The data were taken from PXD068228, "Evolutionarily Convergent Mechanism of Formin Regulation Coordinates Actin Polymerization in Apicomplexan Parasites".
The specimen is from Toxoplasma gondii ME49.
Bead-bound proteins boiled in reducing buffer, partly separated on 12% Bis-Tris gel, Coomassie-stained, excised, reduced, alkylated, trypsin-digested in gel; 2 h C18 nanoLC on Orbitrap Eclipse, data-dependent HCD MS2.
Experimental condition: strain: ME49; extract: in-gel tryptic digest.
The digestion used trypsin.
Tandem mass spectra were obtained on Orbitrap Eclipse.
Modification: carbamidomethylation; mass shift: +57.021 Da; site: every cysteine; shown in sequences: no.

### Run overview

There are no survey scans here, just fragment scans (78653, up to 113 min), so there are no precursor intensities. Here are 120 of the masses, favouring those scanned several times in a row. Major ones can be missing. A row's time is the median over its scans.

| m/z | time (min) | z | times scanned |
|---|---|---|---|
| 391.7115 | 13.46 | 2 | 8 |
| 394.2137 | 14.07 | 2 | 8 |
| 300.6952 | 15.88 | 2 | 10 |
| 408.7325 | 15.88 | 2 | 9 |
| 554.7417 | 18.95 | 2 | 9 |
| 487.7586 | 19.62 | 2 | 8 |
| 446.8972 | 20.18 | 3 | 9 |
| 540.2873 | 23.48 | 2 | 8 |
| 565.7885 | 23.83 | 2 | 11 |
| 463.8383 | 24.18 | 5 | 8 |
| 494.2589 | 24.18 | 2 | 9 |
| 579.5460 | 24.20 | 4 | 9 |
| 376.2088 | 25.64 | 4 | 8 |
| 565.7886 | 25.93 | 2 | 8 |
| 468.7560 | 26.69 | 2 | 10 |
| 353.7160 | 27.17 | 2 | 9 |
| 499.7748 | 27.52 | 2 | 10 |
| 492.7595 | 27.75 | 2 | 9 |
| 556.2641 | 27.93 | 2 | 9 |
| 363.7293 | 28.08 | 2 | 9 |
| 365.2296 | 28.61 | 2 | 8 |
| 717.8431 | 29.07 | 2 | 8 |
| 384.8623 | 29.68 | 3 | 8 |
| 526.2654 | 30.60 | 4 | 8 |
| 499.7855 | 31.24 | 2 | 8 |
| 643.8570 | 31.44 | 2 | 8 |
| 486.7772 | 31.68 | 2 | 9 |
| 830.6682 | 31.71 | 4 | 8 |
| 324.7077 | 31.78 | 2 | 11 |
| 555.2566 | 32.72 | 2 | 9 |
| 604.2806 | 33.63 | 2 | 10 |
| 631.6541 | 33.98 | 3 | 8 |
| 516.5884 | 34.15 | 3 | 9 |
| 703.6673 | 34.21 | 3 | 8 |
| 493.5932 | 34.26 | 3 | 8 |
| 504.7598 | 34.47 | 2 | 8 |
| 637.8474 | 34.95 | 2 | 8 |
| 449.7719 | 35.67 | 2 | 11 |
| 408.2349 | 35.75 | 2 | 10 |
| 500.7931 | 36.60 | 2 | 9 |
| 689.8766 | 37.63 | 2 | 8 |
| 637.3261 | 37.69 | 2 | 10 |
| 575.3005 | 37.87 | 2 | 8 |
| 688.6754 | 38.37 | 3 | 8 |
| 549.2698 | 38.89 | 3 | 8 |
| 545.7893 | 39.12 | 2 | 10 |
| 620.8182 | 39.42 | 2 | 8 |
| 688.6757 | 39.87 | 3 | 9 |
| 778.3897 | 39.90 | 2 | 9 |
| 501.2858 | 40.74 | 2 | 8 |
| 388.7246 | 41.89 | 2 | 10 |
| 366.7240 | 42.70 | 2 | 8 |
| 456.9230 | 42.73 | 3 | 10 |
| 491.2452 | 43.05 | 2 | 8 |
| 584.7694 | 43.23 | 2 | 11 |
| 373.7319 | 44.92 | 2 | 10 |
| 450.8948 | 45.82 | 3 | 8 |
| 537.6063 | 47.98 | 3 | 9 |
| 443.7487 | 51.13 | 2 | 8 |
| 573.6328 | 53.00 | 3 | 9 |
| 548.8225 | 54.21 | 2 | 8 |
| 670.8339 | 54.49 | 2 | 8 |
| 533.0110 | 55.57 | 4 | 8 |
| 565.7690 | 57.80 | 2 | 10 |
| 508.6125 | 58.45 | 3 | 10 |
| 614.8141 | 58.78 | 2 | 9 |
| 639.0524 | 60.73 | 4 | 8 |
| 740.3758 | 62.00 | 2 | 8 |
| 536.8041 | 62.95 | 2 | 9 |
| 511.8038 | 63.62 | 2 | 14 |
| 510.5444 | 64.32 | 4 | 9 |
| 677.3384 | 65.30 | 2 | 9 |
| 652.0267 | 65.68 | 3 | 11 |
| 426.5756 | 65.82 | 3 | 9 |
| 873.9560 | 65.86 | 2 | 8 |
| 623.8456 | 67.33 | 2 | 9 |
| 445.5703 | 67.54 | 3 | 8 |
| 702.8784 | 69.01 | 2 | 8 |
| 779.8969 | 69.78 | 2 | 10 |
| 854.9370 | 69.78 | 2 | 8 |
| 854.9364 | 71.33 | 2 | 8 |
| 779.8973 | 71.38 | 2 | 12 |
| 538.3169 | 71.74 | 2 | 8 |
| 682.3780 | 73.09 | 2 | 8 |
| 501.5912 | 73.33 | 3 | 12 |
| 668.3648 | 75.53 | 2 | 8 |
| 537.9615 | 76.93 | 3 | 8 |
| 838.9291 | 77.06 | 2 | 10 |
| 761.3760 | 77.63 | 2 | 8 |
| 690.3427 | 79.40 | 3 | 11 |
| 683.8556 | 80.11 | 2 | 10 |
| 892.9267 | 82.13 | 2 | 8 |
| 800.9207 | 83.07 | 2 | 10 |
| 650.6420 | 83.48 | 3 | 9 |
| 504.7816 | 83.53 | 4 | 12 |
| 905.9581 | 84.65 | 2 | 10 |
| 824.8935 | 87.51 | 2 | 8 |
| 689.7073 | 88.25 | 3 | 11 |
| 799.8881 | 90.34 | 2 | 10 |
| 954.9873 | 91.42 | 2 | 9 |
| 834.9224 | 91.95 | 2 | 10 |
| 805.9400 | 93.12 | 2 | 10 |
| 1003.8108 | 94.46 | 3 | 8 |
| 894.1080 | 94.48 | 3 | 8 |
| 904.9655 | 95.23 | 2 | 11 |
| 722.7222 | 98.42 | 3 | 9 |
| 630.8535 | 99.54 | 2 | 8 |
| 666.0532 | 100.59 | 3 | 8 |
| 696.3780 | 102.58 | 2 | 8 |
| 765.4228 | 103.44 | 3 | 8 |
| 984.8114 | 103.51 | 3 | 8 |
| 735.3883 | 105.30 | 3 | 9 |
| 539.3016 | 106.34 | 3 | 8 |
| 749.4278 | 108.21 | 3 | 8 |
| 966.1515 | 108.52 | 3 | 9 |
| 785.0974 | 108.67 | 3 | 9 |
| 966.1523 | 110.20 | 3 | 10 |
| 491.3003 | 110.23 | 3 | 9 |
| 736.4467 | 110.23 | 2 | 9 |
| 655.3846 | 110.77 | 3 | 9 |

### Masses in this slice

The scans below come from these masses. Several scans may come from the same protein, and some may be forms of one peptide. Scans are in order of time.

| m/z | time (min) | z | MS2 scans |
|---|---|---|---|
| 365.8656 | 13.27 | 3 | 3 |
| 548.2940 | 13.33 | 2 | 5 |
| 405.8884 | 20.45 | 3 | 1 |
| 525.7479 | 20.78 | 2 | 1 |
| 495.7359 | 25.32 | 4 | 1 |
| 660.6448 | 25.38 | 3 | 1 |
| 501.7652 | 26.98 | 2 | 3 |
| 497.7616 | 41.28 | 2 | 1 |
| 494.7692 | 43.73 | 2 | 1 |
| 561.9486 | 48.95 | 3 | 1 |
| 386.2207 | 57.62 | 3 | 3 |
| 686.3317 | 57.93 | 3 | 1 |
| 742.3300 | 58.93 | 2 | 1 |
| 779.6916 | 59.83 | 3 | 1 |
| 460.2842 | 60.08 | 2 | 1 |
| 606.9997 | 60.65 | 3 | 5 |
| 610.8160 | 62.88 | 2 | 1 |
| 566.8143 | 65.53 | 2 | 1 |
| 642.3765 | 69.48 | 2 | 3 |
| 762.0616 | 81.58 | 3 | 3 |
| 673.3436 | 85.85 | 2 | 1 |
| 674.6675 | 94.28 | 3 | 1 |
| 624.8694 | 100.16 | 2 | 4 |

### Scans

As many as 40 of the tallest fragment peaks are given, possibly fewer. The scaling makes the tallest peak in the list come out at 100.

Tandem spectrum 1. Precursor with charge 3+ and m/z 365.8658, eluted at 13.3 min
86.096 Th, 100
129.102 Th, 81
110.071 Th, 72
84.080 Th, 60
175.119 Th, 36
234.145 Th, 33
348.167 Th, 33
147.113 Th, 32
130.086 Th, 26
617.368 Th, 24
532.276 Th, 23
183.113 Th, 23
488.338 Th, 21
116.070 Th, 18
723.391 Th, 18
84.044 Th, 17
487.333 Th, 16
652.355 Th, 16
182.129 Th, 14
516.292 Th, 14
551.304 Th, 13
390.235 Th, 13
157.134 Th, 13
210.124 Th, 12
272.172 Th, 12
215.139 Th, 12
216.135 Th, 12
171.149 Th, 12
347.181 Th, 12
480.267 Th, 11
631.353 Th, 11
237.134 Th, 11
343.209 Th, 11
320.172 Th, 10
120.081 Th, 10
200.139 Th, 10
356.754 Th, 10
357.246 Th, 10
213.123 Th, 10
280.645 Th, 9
Putative peptide: LASTATAHAPR (90%)
Annotated peaks:
  86.10 immonium L/I
  110.07 immonium H
  175.12 y1
  723.39 y7
  652.36 y6
  551.30 y5
  157.13 a2
  272.17 y2
  480.27 y4
  343.21 y3

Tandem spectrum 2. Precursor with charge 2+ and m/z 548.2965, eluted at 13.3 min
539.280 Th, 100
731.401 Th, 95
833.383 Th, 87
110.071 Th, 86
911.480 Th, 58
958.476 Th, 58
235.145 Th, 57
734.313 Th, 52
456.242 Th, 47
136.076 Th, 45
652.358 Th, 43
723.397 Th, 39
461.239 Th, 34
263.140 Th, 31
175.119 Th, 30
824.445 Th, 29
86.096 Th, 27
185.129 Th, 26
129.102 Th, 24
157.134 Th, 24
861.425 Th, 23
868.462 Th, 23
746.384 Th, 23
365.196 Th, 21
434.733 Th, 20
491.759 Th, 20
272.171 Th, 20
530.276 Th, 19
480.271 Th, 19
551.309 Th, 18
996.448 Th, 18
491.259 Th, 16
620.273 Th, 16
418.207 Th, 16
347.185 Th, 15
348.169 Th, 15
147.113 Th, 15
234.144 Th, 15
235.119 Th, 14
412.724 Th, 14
Same neutral mass as scan 1, at another charge and at about the same time. Shared peaks include that scan's y1, y2, y4, y5, y6 and y7.
Putative peptide: LASTATAHAPR (90%)
Annotated peaks:
  110.07 immonium H
  911.48 y9
  456.24 y9(2+)
  652.36 y6
  723.40 y7
  461.24 b10(2+)
  175.12 y1
  824.45 y8
  86.10 immonium L/I
  185.13 b2
  157.13 a2
  491.76 y10(2+)
  272.17 y2
  480.27 y4
  551.31 y5
  412.72 b9(2+)

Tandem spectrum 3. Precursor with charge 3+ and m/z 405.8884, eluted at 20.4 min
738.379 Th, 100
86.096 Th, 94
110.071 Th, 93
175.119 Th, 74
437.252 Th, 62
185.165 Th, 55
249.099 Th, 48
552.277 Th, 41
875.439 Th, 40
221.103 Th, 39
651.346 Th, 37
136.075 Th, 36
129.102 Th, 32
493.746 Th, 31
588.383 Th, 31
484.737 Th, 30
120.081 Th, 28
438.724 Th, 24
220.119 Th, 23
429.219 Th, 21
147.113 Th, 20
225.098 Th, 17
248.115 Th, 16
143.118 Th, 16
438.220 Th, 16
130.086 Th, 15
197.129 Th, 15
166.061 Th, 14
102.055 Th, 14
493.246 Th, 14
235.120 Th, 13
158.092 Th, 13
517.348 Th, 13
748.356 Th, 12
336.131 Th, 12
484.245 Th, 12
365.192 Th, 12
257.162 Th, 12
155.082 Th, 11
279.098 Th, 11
Putative peptide: LVQHSVDYVR (99%)
Annotated peaks:
  738.38 y6
  86.10 immonium L/I
  110.07 immonium H
  175.12 y1
  437.25 y3
  185.17 a2
  552.28 y4
  875.44 y7
  651.35 y5
  136.08 immonium Y
  429.22 y7-H2O(2+)
  225.10 int. HS
  438.22 y7(2+)
  493.25 y8-H2O(2+)
  158.09 y1-NH3
  365.19 int. VQH
  257.16 y2-NH3
  279.10 int. DY

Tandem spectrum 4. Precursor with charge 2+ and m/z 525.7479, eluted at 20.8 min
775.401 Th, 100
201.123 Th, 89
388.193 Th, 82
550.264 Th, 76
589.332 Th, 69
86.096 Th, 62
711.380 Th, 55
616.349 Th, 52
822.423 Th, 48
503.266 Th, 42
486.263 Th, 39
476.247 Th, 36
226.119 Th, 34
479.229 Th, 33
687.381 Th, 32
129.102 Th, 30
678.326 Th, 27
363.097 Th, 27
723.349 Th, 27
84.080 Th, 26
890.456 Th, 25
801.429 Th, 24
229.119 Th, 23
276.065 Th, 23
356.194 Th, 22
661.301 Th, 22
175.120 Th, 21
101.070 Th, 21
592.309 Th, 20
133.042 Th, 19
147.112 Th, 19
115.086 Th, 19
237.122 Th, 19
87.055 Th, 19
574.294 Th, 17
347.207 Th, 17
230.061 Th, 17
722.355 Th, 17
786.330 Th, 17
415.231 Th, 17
Putative peptide: CDSVIEATR (99%)
Annotated peaks:
  589.33 y5
  86.10 immonium L/I
  476.25 y4
  363.10 b3
  890.46 y8
  276.07 b2
  175.12 y1
  133.04 a1
  347.21 y3
Likely interfering peptide: M[+15.9949]KLNLANPQAGM[+15.9949]QK, charge 3, m/z 525.94; its peaks: y1 147.11, y4 479.23, b4 503.27, y5 550.26, b5 616.35, y6 678.33, b7 801.43

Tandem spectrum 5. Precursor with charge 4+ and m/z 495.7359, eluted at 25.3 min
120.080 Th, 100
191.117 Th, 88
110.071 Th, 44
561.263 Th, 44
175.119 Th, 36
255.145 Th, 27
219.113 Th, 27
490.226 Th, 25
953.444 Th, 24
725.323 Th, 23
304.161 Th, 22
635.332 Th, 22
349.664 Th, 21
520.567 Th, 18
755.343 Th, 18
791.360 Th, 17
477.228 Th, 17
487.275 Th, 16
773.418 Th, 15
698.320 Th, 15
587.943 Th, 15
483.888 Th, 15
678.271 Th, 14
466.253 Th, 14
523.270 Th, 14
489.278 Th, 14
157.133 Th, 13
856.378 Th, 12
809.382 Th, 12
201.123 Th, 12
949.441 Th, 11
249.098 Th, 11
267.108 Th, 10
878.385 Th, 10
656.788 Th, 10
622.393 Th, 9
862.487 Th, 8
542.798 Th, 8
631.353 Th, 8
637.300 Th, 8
Putative peptide: AFALQHEETPTGHAGEER (99%)
Annotated peaks:
  120.08 immonium F
  191.12 a2
  110.07 immonium H
  561.26 y5
  175.12 y1
  219.11 b2
  490.23 y4
  953.44 y9
  725.32 y13(2+)
  304.16 y2
  349.66 y6(2+)
  755.34 y7
  477.23 y9(2+)
  698.32 y6
  587.94 y16(3+)
  483.89 y13(3+)
  249.10 int. HE-H2O
  267.11 int. HE
  656.79 y12(2+)

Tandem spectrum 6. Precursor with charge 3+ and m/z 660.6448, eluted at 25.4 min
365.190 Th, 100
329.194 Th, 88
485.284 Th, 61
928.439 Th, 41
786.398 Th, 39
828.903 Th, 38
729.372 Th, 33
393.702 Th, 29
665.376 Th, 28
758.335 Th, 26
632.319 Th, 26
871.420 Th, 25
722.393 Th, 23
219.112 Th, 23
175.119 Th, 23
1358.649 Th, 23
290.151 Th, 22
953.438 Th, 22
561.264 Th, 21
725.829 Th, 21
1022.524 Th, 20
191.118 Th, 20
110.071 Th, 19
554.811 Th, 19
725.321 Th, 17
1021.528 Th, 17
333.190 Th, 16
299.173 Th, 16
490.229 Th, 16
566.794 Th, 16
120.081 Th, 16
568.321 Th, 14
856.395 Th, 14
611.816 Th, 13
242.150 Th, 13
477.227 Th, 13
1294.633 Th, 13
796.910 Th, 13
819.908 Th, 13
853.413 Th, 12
The same neutral mass as scan 5, in a different charge state and at about the same time. Recurring here: that scan's b2, y1, y4, y5, y9, y9(2+) and y13(2+).
Putative peptide: AFALQHEETPTGHAGEER (90%)
Annotated peaks:
  219.11 b2
  175.12 y1
  290.15 b3
  953.44 y9
  561.26 y5
  725.83 y13(2+) M+1
  191.12 a2
  110.07 immonium H
  725.32 y13(2+)
  490.23 y4
  120.08 immonium F
  856.40 y8
  477.23 y9(2+)

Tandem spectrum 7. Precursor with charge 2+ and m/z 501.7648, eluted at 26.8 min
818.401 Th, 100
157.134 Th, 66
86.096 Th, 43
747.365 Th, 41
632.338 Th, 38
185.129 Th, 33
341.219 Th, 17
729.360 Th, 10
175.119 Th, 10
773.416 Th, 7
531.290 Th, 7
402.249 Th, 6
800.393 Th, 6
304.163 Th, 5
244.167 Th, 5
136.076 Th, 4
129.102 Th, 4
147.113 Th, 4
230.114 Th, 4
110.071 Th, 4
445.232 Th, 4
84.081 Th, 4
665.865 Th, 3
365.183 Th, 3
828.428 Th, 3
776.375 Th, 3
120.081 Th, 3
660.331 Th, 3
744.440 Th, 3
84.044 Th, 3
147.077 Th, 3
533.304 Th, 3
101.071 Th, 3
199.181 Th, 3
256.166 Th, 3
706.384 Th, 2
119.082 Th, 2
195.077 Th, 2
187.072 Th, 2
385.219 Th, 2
Putative peptide: ALAAKEDER (95%)
Annotated peaks:
  818.40 y7
  157.13 a2
  86.10 immonium L/I
  747.37 y6
  185.13 b2
  729.36 y6-H2O
  175.12 y1
  800.39 y7-H2O
  304.16 y2
  84.08 immonium K-NH3
  365.18 y6-H2O(2+)
  84.04 immonium E-H2O
  256.17 b3

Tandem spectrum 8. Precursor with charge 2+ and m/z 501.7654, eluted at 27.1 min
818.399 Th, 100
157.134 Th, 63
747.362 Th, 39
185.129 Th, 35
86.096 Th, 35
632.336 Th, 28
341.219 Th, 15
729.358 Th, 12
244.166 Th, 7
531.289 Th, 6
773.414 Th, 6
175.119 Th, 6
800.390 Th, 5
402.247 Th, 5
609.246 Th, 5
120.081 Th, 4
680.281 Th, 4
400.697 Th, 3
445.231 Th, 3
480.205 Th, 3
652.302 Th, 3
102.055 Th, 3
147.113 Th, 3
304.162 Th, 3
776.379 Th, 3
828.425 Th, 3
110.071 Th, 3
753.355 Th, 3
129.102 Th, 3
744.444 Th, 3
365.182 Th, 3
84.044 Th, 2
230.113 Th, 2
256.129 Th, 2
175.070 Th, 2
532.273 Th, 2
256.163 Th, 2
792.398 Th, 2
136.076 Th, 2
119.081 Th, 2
The same precursor as scan 7 and at about the same time. The peaks in common include that scan's b2, b3, y1, y2, y6 and y7.
Putative peptide: ALAAKEDER (95%)
Annotated peaks:
  818.40 y7
  157.13 a2
  747.36 y6
  185.13 b2
  86.10 immonium L/I
  729.36 y6-H2O
  175.12 y1
  800.39 y7-H2O
  400.70 y7-H2O(2+)
  102.06 immonium E
  304.16 y2
  365.18 y6-H2O(2+)
  84.04 immonium E-H2O
  256.16 b3
Likely interfering peptide: RCYEAATCTFPK, charge 3, m/z 501.90; its peaks: y1 147.11, y2 244.17, b3 480.21, b4 609.25, b5 680.28, y6 753.36

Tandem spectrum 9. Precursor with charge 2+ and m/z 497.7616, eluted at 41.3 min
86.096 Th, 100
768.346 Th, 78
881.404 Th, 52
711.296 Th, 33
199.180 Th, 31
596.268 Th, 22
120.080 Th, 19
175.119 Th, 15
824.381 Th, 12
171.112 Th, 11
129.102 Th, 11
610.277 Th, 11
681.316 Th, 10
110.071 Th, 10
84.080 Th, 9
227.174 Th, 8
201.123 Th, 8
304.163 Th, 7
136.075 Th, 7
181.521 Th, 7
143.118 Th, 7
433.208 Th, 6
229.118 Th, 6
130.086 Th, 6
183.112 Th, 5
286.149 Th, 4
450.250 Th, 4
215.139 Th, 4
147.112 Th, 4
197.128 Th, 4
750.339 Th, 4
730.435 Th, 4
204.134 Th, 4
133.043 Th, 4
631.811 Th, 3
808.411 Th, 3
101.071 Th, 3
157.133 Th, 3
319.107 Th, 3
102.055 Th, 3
Putative peptide: LLSACFQR (99%)
Annotated peaks:
  86.10 immonium L/I
  768.35 y6
  199.18 a2
  120.08 immonium F
  175.12 y1
  610.28 y4
  681.32 y5
  227.17 b2
  201.12 int. LS
  183.11 int. LS-H2O
  286.15 y2-NH3
  450.25 y3
  750.34 y6-H2O
  133.04 immonium C(cam)
  101.07 immonium Q
  319.11 int. SAC

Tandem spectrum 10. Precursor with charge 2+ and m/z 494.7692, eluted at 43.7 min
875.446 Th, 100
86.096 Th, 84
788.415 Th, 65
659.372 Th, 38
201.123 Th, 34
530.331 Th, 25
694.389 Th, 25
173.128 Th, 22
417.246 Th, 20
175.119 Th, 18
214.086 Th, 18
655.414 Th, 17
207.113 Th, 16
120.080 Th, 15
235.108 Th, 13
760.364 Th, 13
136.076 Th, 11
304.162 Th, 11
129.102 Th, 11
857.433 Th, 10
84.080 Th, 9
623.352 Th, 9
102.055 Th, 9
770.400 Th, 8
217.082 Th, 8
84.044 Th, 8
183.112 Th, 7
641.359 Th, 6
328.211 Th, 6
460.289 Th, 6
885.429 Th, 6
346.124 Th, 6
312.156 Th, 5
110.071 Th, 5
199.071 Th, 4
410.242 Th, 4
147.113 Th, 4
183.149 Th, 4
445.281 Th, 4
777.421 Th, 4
Putative peptide: LSEELLER (99%)
Annotated peaks:
  875.45 y7
  86.10 immonium L/I
  788.42 y6
  659.37 y5
  201.12 b2
  530.33 y4
  173.13 a2
  417.25 y3
  175.12 y1
  304.16 y2
  857.43 y7-H2O
  102.06 immonium E
  770.40 y6-H2O
  217.08 int. SE
  84.04 immonium E-H2O
  183.11 b2-H2O
  641.36 y5-H2O
  346.12 int. SEE
  312.16 b3-H2O
  199.07 int. SE-H2O

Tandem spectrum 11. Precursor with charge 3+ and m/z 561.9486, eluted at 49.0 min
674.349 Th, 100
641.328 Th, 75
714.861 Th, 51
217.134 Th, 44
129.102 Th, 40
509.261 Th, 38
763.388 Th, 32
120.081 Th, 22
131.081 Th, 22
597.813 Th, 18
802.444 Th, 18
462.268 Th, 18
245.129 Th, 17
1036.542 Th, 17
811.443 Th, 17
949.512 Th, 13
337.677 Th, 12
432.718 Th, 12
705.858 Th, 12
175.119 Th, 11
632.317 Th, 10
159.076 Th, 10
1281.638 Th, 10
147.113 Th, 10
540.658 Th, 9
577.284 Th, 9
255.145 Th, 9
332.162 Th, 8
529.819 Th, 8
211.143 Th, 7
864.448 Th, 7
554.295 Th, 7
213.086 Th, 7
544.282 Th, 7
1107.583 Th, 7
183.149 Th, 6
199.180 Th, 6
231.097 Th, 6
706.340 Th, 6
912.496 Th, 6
Putative peptide: SAPFSSASFKPDTVSR (99%)
Annotated peaks:
  674.35 y6
  641.33 y12(2+)
  714.86 y13(2+)
  217.13 int. PF-CO
  509.26 y14(3+)
  763.39 y14(2+)
  120.08 immonium F
  131.08 a2
  597.81 y11(2+)
  802.44 y7
  462.27 y4
  245.13 int. PF
  1036.54 y9
  949.51 y8
  337.68 y6(2+)
  705.86 y13-H2O(2+)
  175.12 y1
  632.32 y12-H2O(2+)
  159.08 b2
  1281.64 y12
  332.16 int. PFS
  554.30 y10(2+)
  213.09 int. PD
  1107.58 y10

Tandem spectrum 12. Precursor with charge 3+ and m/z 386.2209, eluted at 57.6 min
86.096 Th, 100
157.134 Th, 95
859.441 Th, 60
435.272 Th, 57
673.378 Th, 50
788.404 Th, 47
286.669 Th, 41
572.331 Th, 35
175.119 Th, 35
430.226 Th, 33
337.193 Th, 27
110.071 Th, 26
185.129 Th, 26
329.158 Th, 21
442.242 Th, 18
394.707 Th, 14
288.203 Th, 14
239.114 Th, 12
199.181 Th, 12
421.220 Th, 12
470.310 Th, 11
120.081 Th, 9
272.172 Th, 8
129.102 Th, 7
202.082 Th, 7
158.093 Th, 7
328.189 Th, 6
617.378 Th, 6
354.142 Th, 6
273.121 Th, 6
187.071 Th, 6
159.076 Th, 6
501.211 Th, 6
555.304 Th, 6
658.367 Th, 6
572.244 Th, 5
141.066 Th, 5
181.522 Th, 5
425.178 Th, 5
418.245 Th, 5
Putative peptide: ALIADTHFLR (99%)
Annotated peaks:
  86.10 immonium L/I
  157.13 a2
  859.44 y7
  435.27 y3
  673.38 y5
  788.40 y6
  286.67 y4(2+)
  572.33 y4
  175.12 y1
  430.23 y7(2+)
  337.19 y5(2+)
  110.07 immonium H
  185.13 b2
  394.71 y6(2+)
  288.20 y2
  239.11 int. TH
  421.22 y7-H2O(2+)
  120.08 immonium F
  158.09 y1-NH3
  328.19 y5-H2O(2+)
  354.14 int. DTH
  187.07 int. AD
  159.08 int. AD-CO
  501.21 int. DTHF
  555.30 y4-NH3
  425.18 int. ADTH
  418.25 y3-NH3

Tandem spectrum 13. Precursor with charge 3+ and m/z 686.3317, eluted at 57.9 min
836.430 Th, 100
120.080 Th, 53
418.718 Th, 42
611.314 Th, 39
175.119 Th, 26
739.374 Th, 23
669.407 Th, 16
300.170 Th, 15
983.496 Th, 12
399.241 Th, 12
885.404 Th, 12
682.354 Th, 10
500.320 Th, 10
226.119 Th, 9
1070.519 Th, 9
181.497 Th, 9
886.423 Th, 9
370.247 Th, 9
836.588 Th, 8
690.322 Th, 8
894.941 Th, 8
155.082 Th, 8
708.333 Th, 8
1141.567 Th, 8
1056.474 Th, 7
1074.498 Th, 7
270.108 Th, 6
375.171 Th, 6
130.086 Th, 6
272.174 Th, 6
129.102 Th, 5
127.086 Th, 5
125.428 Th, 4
Putative peptide: GGGPPSAGSTFASFPGAPETHK (90%)
Annotated peaks:
  836.43 y8
  120.08 immonium F
  418.72 y8(2+)
  611.31 y5
  739.37 y7
  983.50 y9
  682.35 y6
  226.12 int. PGA
  1070.52 y10
  886.42 y18-NH3(2+)
  894.94 y18(2+)
  155.08 int. GP
  1141.57 y11
  1056.47 b13-H2O
  1074.50 b13
  130.09 y1-NH3
  129.10 y1-H2O
  127.09 int. GP-CO

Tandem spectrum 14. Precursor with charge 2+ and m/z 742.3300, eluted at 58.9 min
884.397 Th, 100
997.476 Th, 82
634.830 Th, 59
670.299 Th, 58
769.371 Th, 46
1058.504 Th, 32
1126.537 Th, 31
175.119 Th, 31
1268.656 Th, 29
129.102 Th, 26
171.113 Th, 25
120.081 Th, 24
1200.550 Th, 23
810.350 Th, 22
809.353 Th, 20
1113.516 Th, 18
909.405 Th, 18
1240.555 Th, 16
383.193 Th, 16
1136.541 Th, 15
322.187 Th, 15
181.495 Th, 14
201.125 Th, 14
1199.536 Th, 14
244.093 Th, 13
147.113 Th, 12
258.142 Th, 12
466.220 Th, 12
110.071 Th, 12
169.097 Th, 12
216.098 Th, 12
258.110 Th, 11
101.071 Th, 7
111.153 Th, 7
Putative peptide: GDANELDVCSTFR (99%)
Annotated peaks:
  884.40 y7
  997.48 y8
  670.30 y5
  769.37 y6
  1126.54 y9
  175.12 y1
  120.08 immonium F
  1240.56 y10
  322.19 y2
  244.09 b3
  216.10 a3

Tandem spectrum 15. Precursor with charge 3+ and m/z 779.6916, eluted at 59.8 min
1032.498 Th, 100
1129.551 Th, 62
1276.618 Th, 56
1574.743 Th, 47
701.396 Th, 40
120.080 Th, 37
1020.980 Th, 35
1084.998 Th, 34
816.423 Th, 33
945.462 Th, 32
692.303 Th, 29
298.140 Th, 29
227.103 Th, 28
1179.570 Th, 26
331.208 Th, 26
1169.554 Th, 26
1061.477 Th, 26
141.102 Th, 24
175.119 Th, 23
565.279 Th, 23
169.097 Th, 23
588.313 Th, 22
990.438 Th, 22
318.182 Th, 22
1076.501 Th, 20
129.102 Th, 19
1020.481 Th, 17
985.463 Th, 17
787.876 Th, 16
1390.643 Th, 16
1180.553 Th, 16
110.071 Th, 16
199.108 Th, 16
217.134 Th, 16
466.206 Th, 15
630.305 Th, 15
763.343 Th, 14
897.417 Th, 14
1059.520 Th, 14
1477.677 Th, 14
Putative peptide: APEAEGAHPSNPFSEDLQEGVR (90%)
Annotated peaks:
  1032.50 y9
  1276.62 y11
  1574.74 y14
  701.40 y6
  120.08 immonium F
  1020.98 y19(2+) M+1
  1085.00 y20(2+)
  816.42 y7
  945.46 y8
  298.14 b3
  227.10 int. PE
  1179.57 y10
  331.21 y3
  1061.48 b11
  141.10 a2
  175.12 y1
  169.10 b2
  588.31 y5
  1076.50 y20-NH3(2+)
  1020.48 y19(2+)
  787.88 y14(2+)
  1390.64 y12
  110.07 immonium H
  199.11 int. PE-CO
  630.31 y11-NH3(2+)
  763.34 b8
  1477.68 y13

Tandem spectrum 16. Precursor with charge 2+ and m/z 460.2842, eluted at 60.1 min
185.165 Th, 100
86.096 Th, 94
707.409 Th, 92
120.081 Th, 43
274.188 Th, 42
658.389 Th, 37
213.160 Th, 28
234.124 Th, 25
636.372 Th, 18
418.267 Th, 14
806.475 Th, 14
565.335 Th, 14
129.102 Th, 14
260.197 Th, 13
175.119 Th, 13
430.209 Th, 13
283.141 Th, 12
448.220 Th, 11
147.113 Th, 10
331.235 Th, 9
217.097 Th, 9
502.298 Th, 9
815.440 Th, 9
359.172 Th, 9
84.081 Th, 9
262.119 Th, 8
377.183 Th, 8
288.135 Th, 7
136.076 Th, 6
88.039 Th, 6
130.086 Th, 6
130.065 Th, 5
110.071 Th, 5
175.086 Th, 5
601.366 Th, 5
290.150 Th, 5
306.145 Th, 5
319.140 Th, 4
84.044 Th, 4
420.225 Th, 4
Putative peptide: LVAAFSALK (99%)
Annotated peaks:
  185.17 a2
  86.10 immonium L/I
  707.41 y7
  120.08 immonium F
  213.16 b2
  636.37 y6
  418.27 y4
  806.48 y8
  565.34 y5
  129.10 y1-H2O
  260.20 y2
  147.11 y1
  331.24 y3
  502.30 b5
  84.08 immonium K-NH3
  377.18 int. AAFS
  288.14 int. AFS-H2O
  130.09 y1-NH3
  290.15 int. AAF
  306.15 int. AFS

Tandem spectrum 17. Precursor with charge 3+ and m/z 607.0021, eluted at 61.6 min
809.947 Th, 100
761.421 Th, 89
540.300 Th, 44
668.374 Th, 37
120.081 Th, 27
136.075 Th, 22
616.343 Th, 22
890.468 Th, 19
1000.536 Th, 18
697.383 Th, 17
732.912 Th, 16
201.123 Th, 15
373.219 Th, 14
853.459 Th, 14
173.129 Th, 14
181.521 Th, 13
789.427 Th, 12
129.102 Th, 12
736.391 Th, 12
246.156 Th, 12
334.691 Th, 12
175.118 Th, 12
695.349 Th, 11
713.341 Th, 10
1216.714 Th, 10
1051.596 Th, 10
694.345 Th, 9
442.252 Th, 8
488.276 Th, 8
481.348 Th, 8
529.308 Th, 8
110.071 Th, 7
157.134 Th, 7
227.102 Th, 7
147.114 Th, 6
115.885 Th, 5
Putative peptide: ISPGAWRPAPGISGVPTR (99%)
Annotated peaks:
  809.95 y16(2+)
  761.42 y15(2+)
  540.30 y16(3+)
  616.34 y6
  697.38 y13(2+)
  732.91 y14(2+)
  201.12 b2
  373.22 y3
  853.46 y17(2+)
  173.13 a2
  175.12 y1
  1051.60 y11
  442.25 y9(2+)
  529.31 y5

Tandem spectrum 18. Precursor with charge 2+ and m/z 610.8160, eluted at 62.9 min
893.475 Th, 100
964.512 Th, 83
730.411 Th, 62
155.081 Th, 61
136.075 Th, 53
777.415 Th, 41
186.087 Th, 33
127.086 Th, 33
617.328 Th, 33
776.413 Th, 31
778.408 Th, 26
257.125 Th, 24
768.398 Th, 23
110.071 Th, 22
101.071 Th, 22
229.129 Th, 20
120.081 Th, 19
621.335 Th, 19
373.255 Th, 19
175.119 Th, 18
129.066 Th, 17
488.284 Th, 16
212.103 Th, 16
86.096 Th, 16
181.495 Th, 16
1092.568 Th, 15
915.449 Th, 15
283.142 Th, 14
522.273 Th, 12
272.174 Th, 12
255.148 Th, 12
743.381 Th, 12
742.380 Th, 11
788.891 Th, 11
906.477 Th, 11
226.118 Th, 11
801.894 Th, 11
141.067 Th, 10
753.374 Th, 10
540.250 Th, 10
Putative peptide: GAGAAYLEDVVR (99%)
Annotated peaks:
  893.48 y7
  964.51 y8
  730.41 y6
  136.08 immonium Y
  186.09 b3
  617.33 y5
  257.13 b4
  101.07 a2
  229.13 a4
  373.26 y3
  175.12 y1
  129.07 b2
  488.28 y4
  86.10 immonium L/I
  1092.57 y10

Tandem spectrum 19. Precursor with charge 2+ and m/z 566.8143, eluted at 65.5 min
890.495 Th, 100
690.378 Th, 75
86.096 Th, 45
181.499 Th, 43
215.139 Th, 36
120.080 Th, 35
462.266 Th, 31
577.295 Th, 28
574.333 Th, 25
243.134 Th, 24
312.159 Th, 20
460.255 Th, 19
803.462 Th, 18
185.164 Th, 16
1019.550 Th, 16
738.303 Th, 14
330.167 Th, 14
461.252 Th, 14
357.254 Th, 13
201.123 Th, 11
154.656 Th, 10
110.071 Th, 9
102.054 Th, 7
Putative peptide: LESILDSSLR (99%)
Annotated peaks:
  890.50 y8
  690.38 y6
  86.10 immonium L/I
  215.14 a2
  462.27 y4
  577.30 y5
  243.13 b2
  312.16 b3-H2O
  803.46 y7
  1019.55 y9
  330.17 b3
  201.12 int. SI
  102.05 immonium E

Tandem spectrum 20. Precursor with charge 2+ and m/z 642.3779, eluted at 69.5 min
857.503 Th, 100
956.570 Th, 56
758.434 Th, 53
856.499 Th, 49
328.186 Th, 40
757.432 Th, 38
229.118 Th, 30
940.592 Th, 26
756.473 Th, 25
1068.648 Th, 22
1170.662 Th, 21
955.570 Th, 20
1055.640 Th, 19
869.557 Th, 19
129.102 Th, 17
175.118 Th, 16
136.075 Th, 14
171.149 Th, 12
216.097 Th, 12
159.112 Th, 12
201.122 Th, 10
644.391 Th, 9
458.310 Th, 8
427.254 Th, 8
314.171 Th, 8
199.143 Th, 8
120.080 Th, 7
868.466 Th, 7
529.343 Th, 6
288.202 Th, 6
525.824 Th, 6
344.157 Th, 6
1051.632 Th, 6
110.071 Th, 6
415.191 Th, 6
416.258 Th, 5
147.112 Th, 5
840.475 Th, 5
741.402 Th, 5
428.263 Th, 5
Putative peptide: SQQALLQVLQR (99%)
Annotated peaks:
  940.59 y8
  756.47 y6
  1068.65 y9
  869.56 y7
  175.12 y1
  216.10 b2
  344.16 b3
  1051.63 y9-NH3
  415.19 b4
  416.26 y3

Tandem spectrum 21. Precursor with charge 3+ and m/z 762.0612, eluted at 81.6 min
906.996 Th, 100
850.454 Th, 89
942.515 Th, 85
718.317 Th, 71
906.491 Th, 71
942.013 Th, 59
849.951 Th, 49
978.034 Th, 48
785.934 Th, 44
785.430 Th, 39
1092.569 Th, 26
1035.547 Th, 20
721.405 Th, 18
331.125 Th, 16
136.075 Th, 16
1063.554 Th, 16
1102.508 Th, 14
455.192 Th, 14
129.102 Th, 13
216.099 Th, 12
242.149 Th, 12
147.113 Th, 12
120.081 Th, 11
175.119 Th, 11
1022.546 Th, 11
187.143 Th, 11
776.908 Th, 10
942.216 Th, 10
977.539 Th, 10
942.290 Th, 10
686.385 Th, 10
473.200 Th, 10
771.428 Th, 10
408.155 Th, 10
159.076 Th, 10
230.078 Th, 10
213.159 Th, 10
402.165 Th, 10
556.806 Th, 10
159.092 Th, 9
Putative peptide: TGGDAALEQALFAGVQTPERPR (90%)
Annotated peaks:
  907.00 y16(2+) M+1
  850.45 y15(2+) M+1
  942.52 y17(2+) M+1
  906.49 y16(2+)
  942.01 y17(2+)
  849.95 y15(2+)
  785.93 y14(2+) M+1
  785.43 y14(2+)
  721.41 y13(2+)
  331.13 b4
  1063.55 y20(2+)
  455.19 b6-H2O
  216.10 b3
  120.08 immonium F
  175.12 y1
  1022.55 y9-NH3
  776.91 y14-NH3(2+)
  977.54 y18(2+)
  473.20 b6
  159.08 b2
  230.08 int. GGD
  402.17 b5

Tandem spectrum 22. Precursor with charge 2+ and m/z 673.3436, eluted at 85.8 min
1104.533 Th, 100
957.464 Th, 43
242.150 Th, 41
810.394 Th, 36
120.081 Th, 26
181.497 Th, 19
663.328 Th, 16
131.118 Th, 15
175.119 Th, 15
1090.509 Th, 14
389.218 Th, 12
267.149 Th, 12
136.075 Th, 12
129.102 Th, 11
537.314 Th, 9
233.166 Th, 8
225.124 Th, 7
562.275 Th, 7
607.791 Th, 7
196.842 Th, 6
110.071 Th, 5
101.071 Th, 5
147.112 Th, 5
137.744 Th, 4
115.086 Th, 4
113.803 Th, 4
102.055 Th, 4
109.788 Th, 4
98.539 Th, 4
Putative peptide: LQFFFTQMQR (99%)
Annotated peaks:
  1104.53 y8
  957.46 y7
  242.15 b2
  810.39 y6
  120.08 immonium F
  663.33 y5
  175.12 y1
  389.22 b3
  225.12 b2-NH3
  562.28 y4
  607.79 y9-H2O(2+)
  101.07 immonium Q

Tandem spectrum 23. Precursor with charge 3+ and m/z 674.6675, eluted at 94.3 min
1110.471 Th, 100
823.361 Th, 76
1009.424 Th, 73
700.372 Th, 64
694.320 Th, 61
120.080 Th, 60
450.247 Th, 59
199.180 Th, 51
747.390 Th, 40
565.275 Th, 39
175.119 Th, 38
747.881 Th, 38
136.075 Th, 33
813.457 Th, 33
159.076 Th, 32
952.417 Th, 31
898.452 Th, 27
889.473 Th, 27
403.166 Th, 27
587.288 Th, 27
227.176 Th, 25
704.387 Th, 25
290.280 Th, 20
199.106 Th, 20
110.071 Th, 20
Putative peptide: LLECLALVTGEEEDFQR (99%)
Annotated peaks:
  1110.47 y9
  823.36 y6
  1009.42 y8
  700.37 b6
  694.32 y5
  120.08 immonium F
  450.25 y3
  199.18 a2
  565.28 y4
  175.12 y1
  813.46 b7
  159.08 int. TG
  403.17 int. LEC
  227.18 b2

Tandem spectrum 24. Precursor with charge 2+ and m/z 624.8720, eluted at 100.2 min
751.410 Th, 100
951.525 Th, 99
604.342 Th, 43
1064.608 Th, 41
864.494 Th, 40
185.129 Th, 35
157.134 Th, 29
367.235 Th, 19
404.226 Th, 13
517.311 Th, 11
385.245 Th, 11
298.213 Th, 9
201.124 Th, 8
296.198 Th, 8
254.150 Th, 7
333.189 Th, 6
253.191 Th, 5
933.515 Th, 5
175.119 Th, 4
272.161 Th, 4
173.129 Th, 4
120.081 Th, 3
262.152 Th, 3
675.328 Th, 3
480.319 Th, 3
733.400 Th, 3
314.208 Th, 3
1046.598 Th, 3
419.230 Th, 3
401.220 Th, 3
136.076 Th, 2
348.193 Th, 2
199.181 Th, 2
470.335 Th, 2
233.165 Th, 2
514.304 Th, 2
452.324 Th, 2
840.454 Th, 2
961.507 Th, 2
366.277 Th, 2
Putative peptide: ALLSLFSLAASR (99%)
Annotated peaks:
  751.41 y7
  951.53 y9
  604.34 y6
  1064.61 y10
  864.49 y8
  185.13 b2
  157.13 a2
  367.24 b4-H2O
  404.23 y4
  517.31 y5
  385.25 b4
  298.21 b3
  201.12 int. LS
  296.20 int. LLS-H2O
  254.15 int. SLA-H2O
  333.19 y3
  933.52 y9-H2O
  175.12 y1
  272.16 int. SLA
  173.13 int. LS-CO
  120.08 immonium F
  262.15 y2
  480.32 b5-H2O
  733.40 y7-H2O
  314.21 int. LLS
  1046.60 y10-H2O
  419.23 int. FSLA
  348.19 int. SLF

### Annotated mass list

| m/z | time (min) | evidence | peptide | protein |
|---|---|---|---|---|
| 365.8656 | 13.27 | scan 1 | LASTATAHAPR | Uncharacterized protein (S8EVD1) |
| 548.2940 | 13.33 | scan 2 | LASTATAHAPR | Uncharacterized protein (S8EVD1) |
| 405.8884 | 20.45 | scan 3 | LVQHSVDYVR | Uncharacterized protein (S8F9P9) |
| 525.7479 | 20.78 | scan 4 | CDSVIEATR | Uncharacterized protein (S8EVD1) |
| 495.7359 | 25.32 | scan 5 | AFALQHEETPTGHAGEER | Uncharacterized protein (S8F9P9) |
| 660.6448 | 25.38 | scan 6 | AFALQHEETPTGHAGEER | Uncharacterized protein (S8F9P9) |
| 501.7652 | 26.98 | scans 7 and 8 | ALAAKEDER | Uncharacterized protein (S8F9P9) |
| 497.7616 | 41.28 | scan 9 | LLSACFQR | Uncharacterized protein (S8F9P9) |
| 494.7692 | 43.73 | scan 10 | LSEELLER | Uncharacterized protein (S8F9P9) |
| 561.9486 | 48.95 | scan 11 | SAPFSSASFKPDTVSR | Uncharacterized protein (S8F9P9) |
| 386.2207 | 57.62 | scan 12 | ALIADTHFLR | Uncharacterized protein (S8EVD1) |
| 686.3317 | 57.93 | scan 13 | GGGPPSAGSTFASFPGAPETHK | Uncharacterized protein (S8F9P9) |
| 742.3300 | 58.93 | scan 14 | GDANELDVCSTFR | Uncharacterized protein (S8F9P9) |
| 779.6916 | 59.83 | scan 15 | APEAEGAHPSNPFSEDLQEGVR | Uncharacterized protein (S8F9P9) |
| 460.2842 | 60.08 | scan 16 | LVAAFSALK | Uncharacterized protein (S8F9P9) |
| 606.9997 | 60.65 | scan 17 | ISPGAWRPAPGISGVPTR | Uncharacterized protein (S8F9P9) |
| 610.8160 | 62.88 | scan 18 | GAGAAYLEDVVR | Uncharacterized protein (S8F9P9) |
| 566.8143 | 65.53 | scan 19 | LESILDSSLR | Transmembrane protein (A0A125YH90) |
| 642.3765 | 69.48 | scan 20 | SQQALLQVLQR | Transmembrane protein (A0A125YH90) |
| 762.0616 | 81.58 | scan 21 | TGGDAALEQALFAGVQTPERPR | Uncharacterized protein (S8EVD1) |
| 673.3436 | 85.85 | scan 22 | LQFFFTQMQR | Uncharacterized protein (S8F9P9) |
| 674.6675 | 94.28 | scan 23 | LLECLALVTGEEEDFQR | Uncharacterized protein (S8EVD1) |
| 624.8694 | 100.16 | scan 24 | ALLSLFSLAASR | Uncharacterized protein (S8EVD1) |

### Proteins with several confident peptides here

- Scans 1, 2, 4, 12, 21, 23 and 24: 6 peptides of Uncharacterized protein (TGME49_248130, S8EVD1). These scans cover residues 212-233, 376-387, 732-741, 782-790, 802-818 and 850-860 of its 865 residues.
- Scans 3, 5, 6, 7, 8, 9, 10, 11, 13, 14, 15, 16, 17, 18 and 22: 13 peptides of Uncharacterized protein (TGME49_319900, S8F9P9). These scans cover residues 944-965, 1509-1520, 1567-1576, 1602-1610, 1613-1621, 1773-1782, 1813-1820, 1882-1889, 1937-1954, 2209-2224, 2233-2263 and 2339-2360 of its 2425 residues.
- Scans 19 and 20: 2 peptides of Transmembrane protein (TGME49_287270, A0A125YH90). These scans cover residues 486-495 and 605-615 of its 704 residues.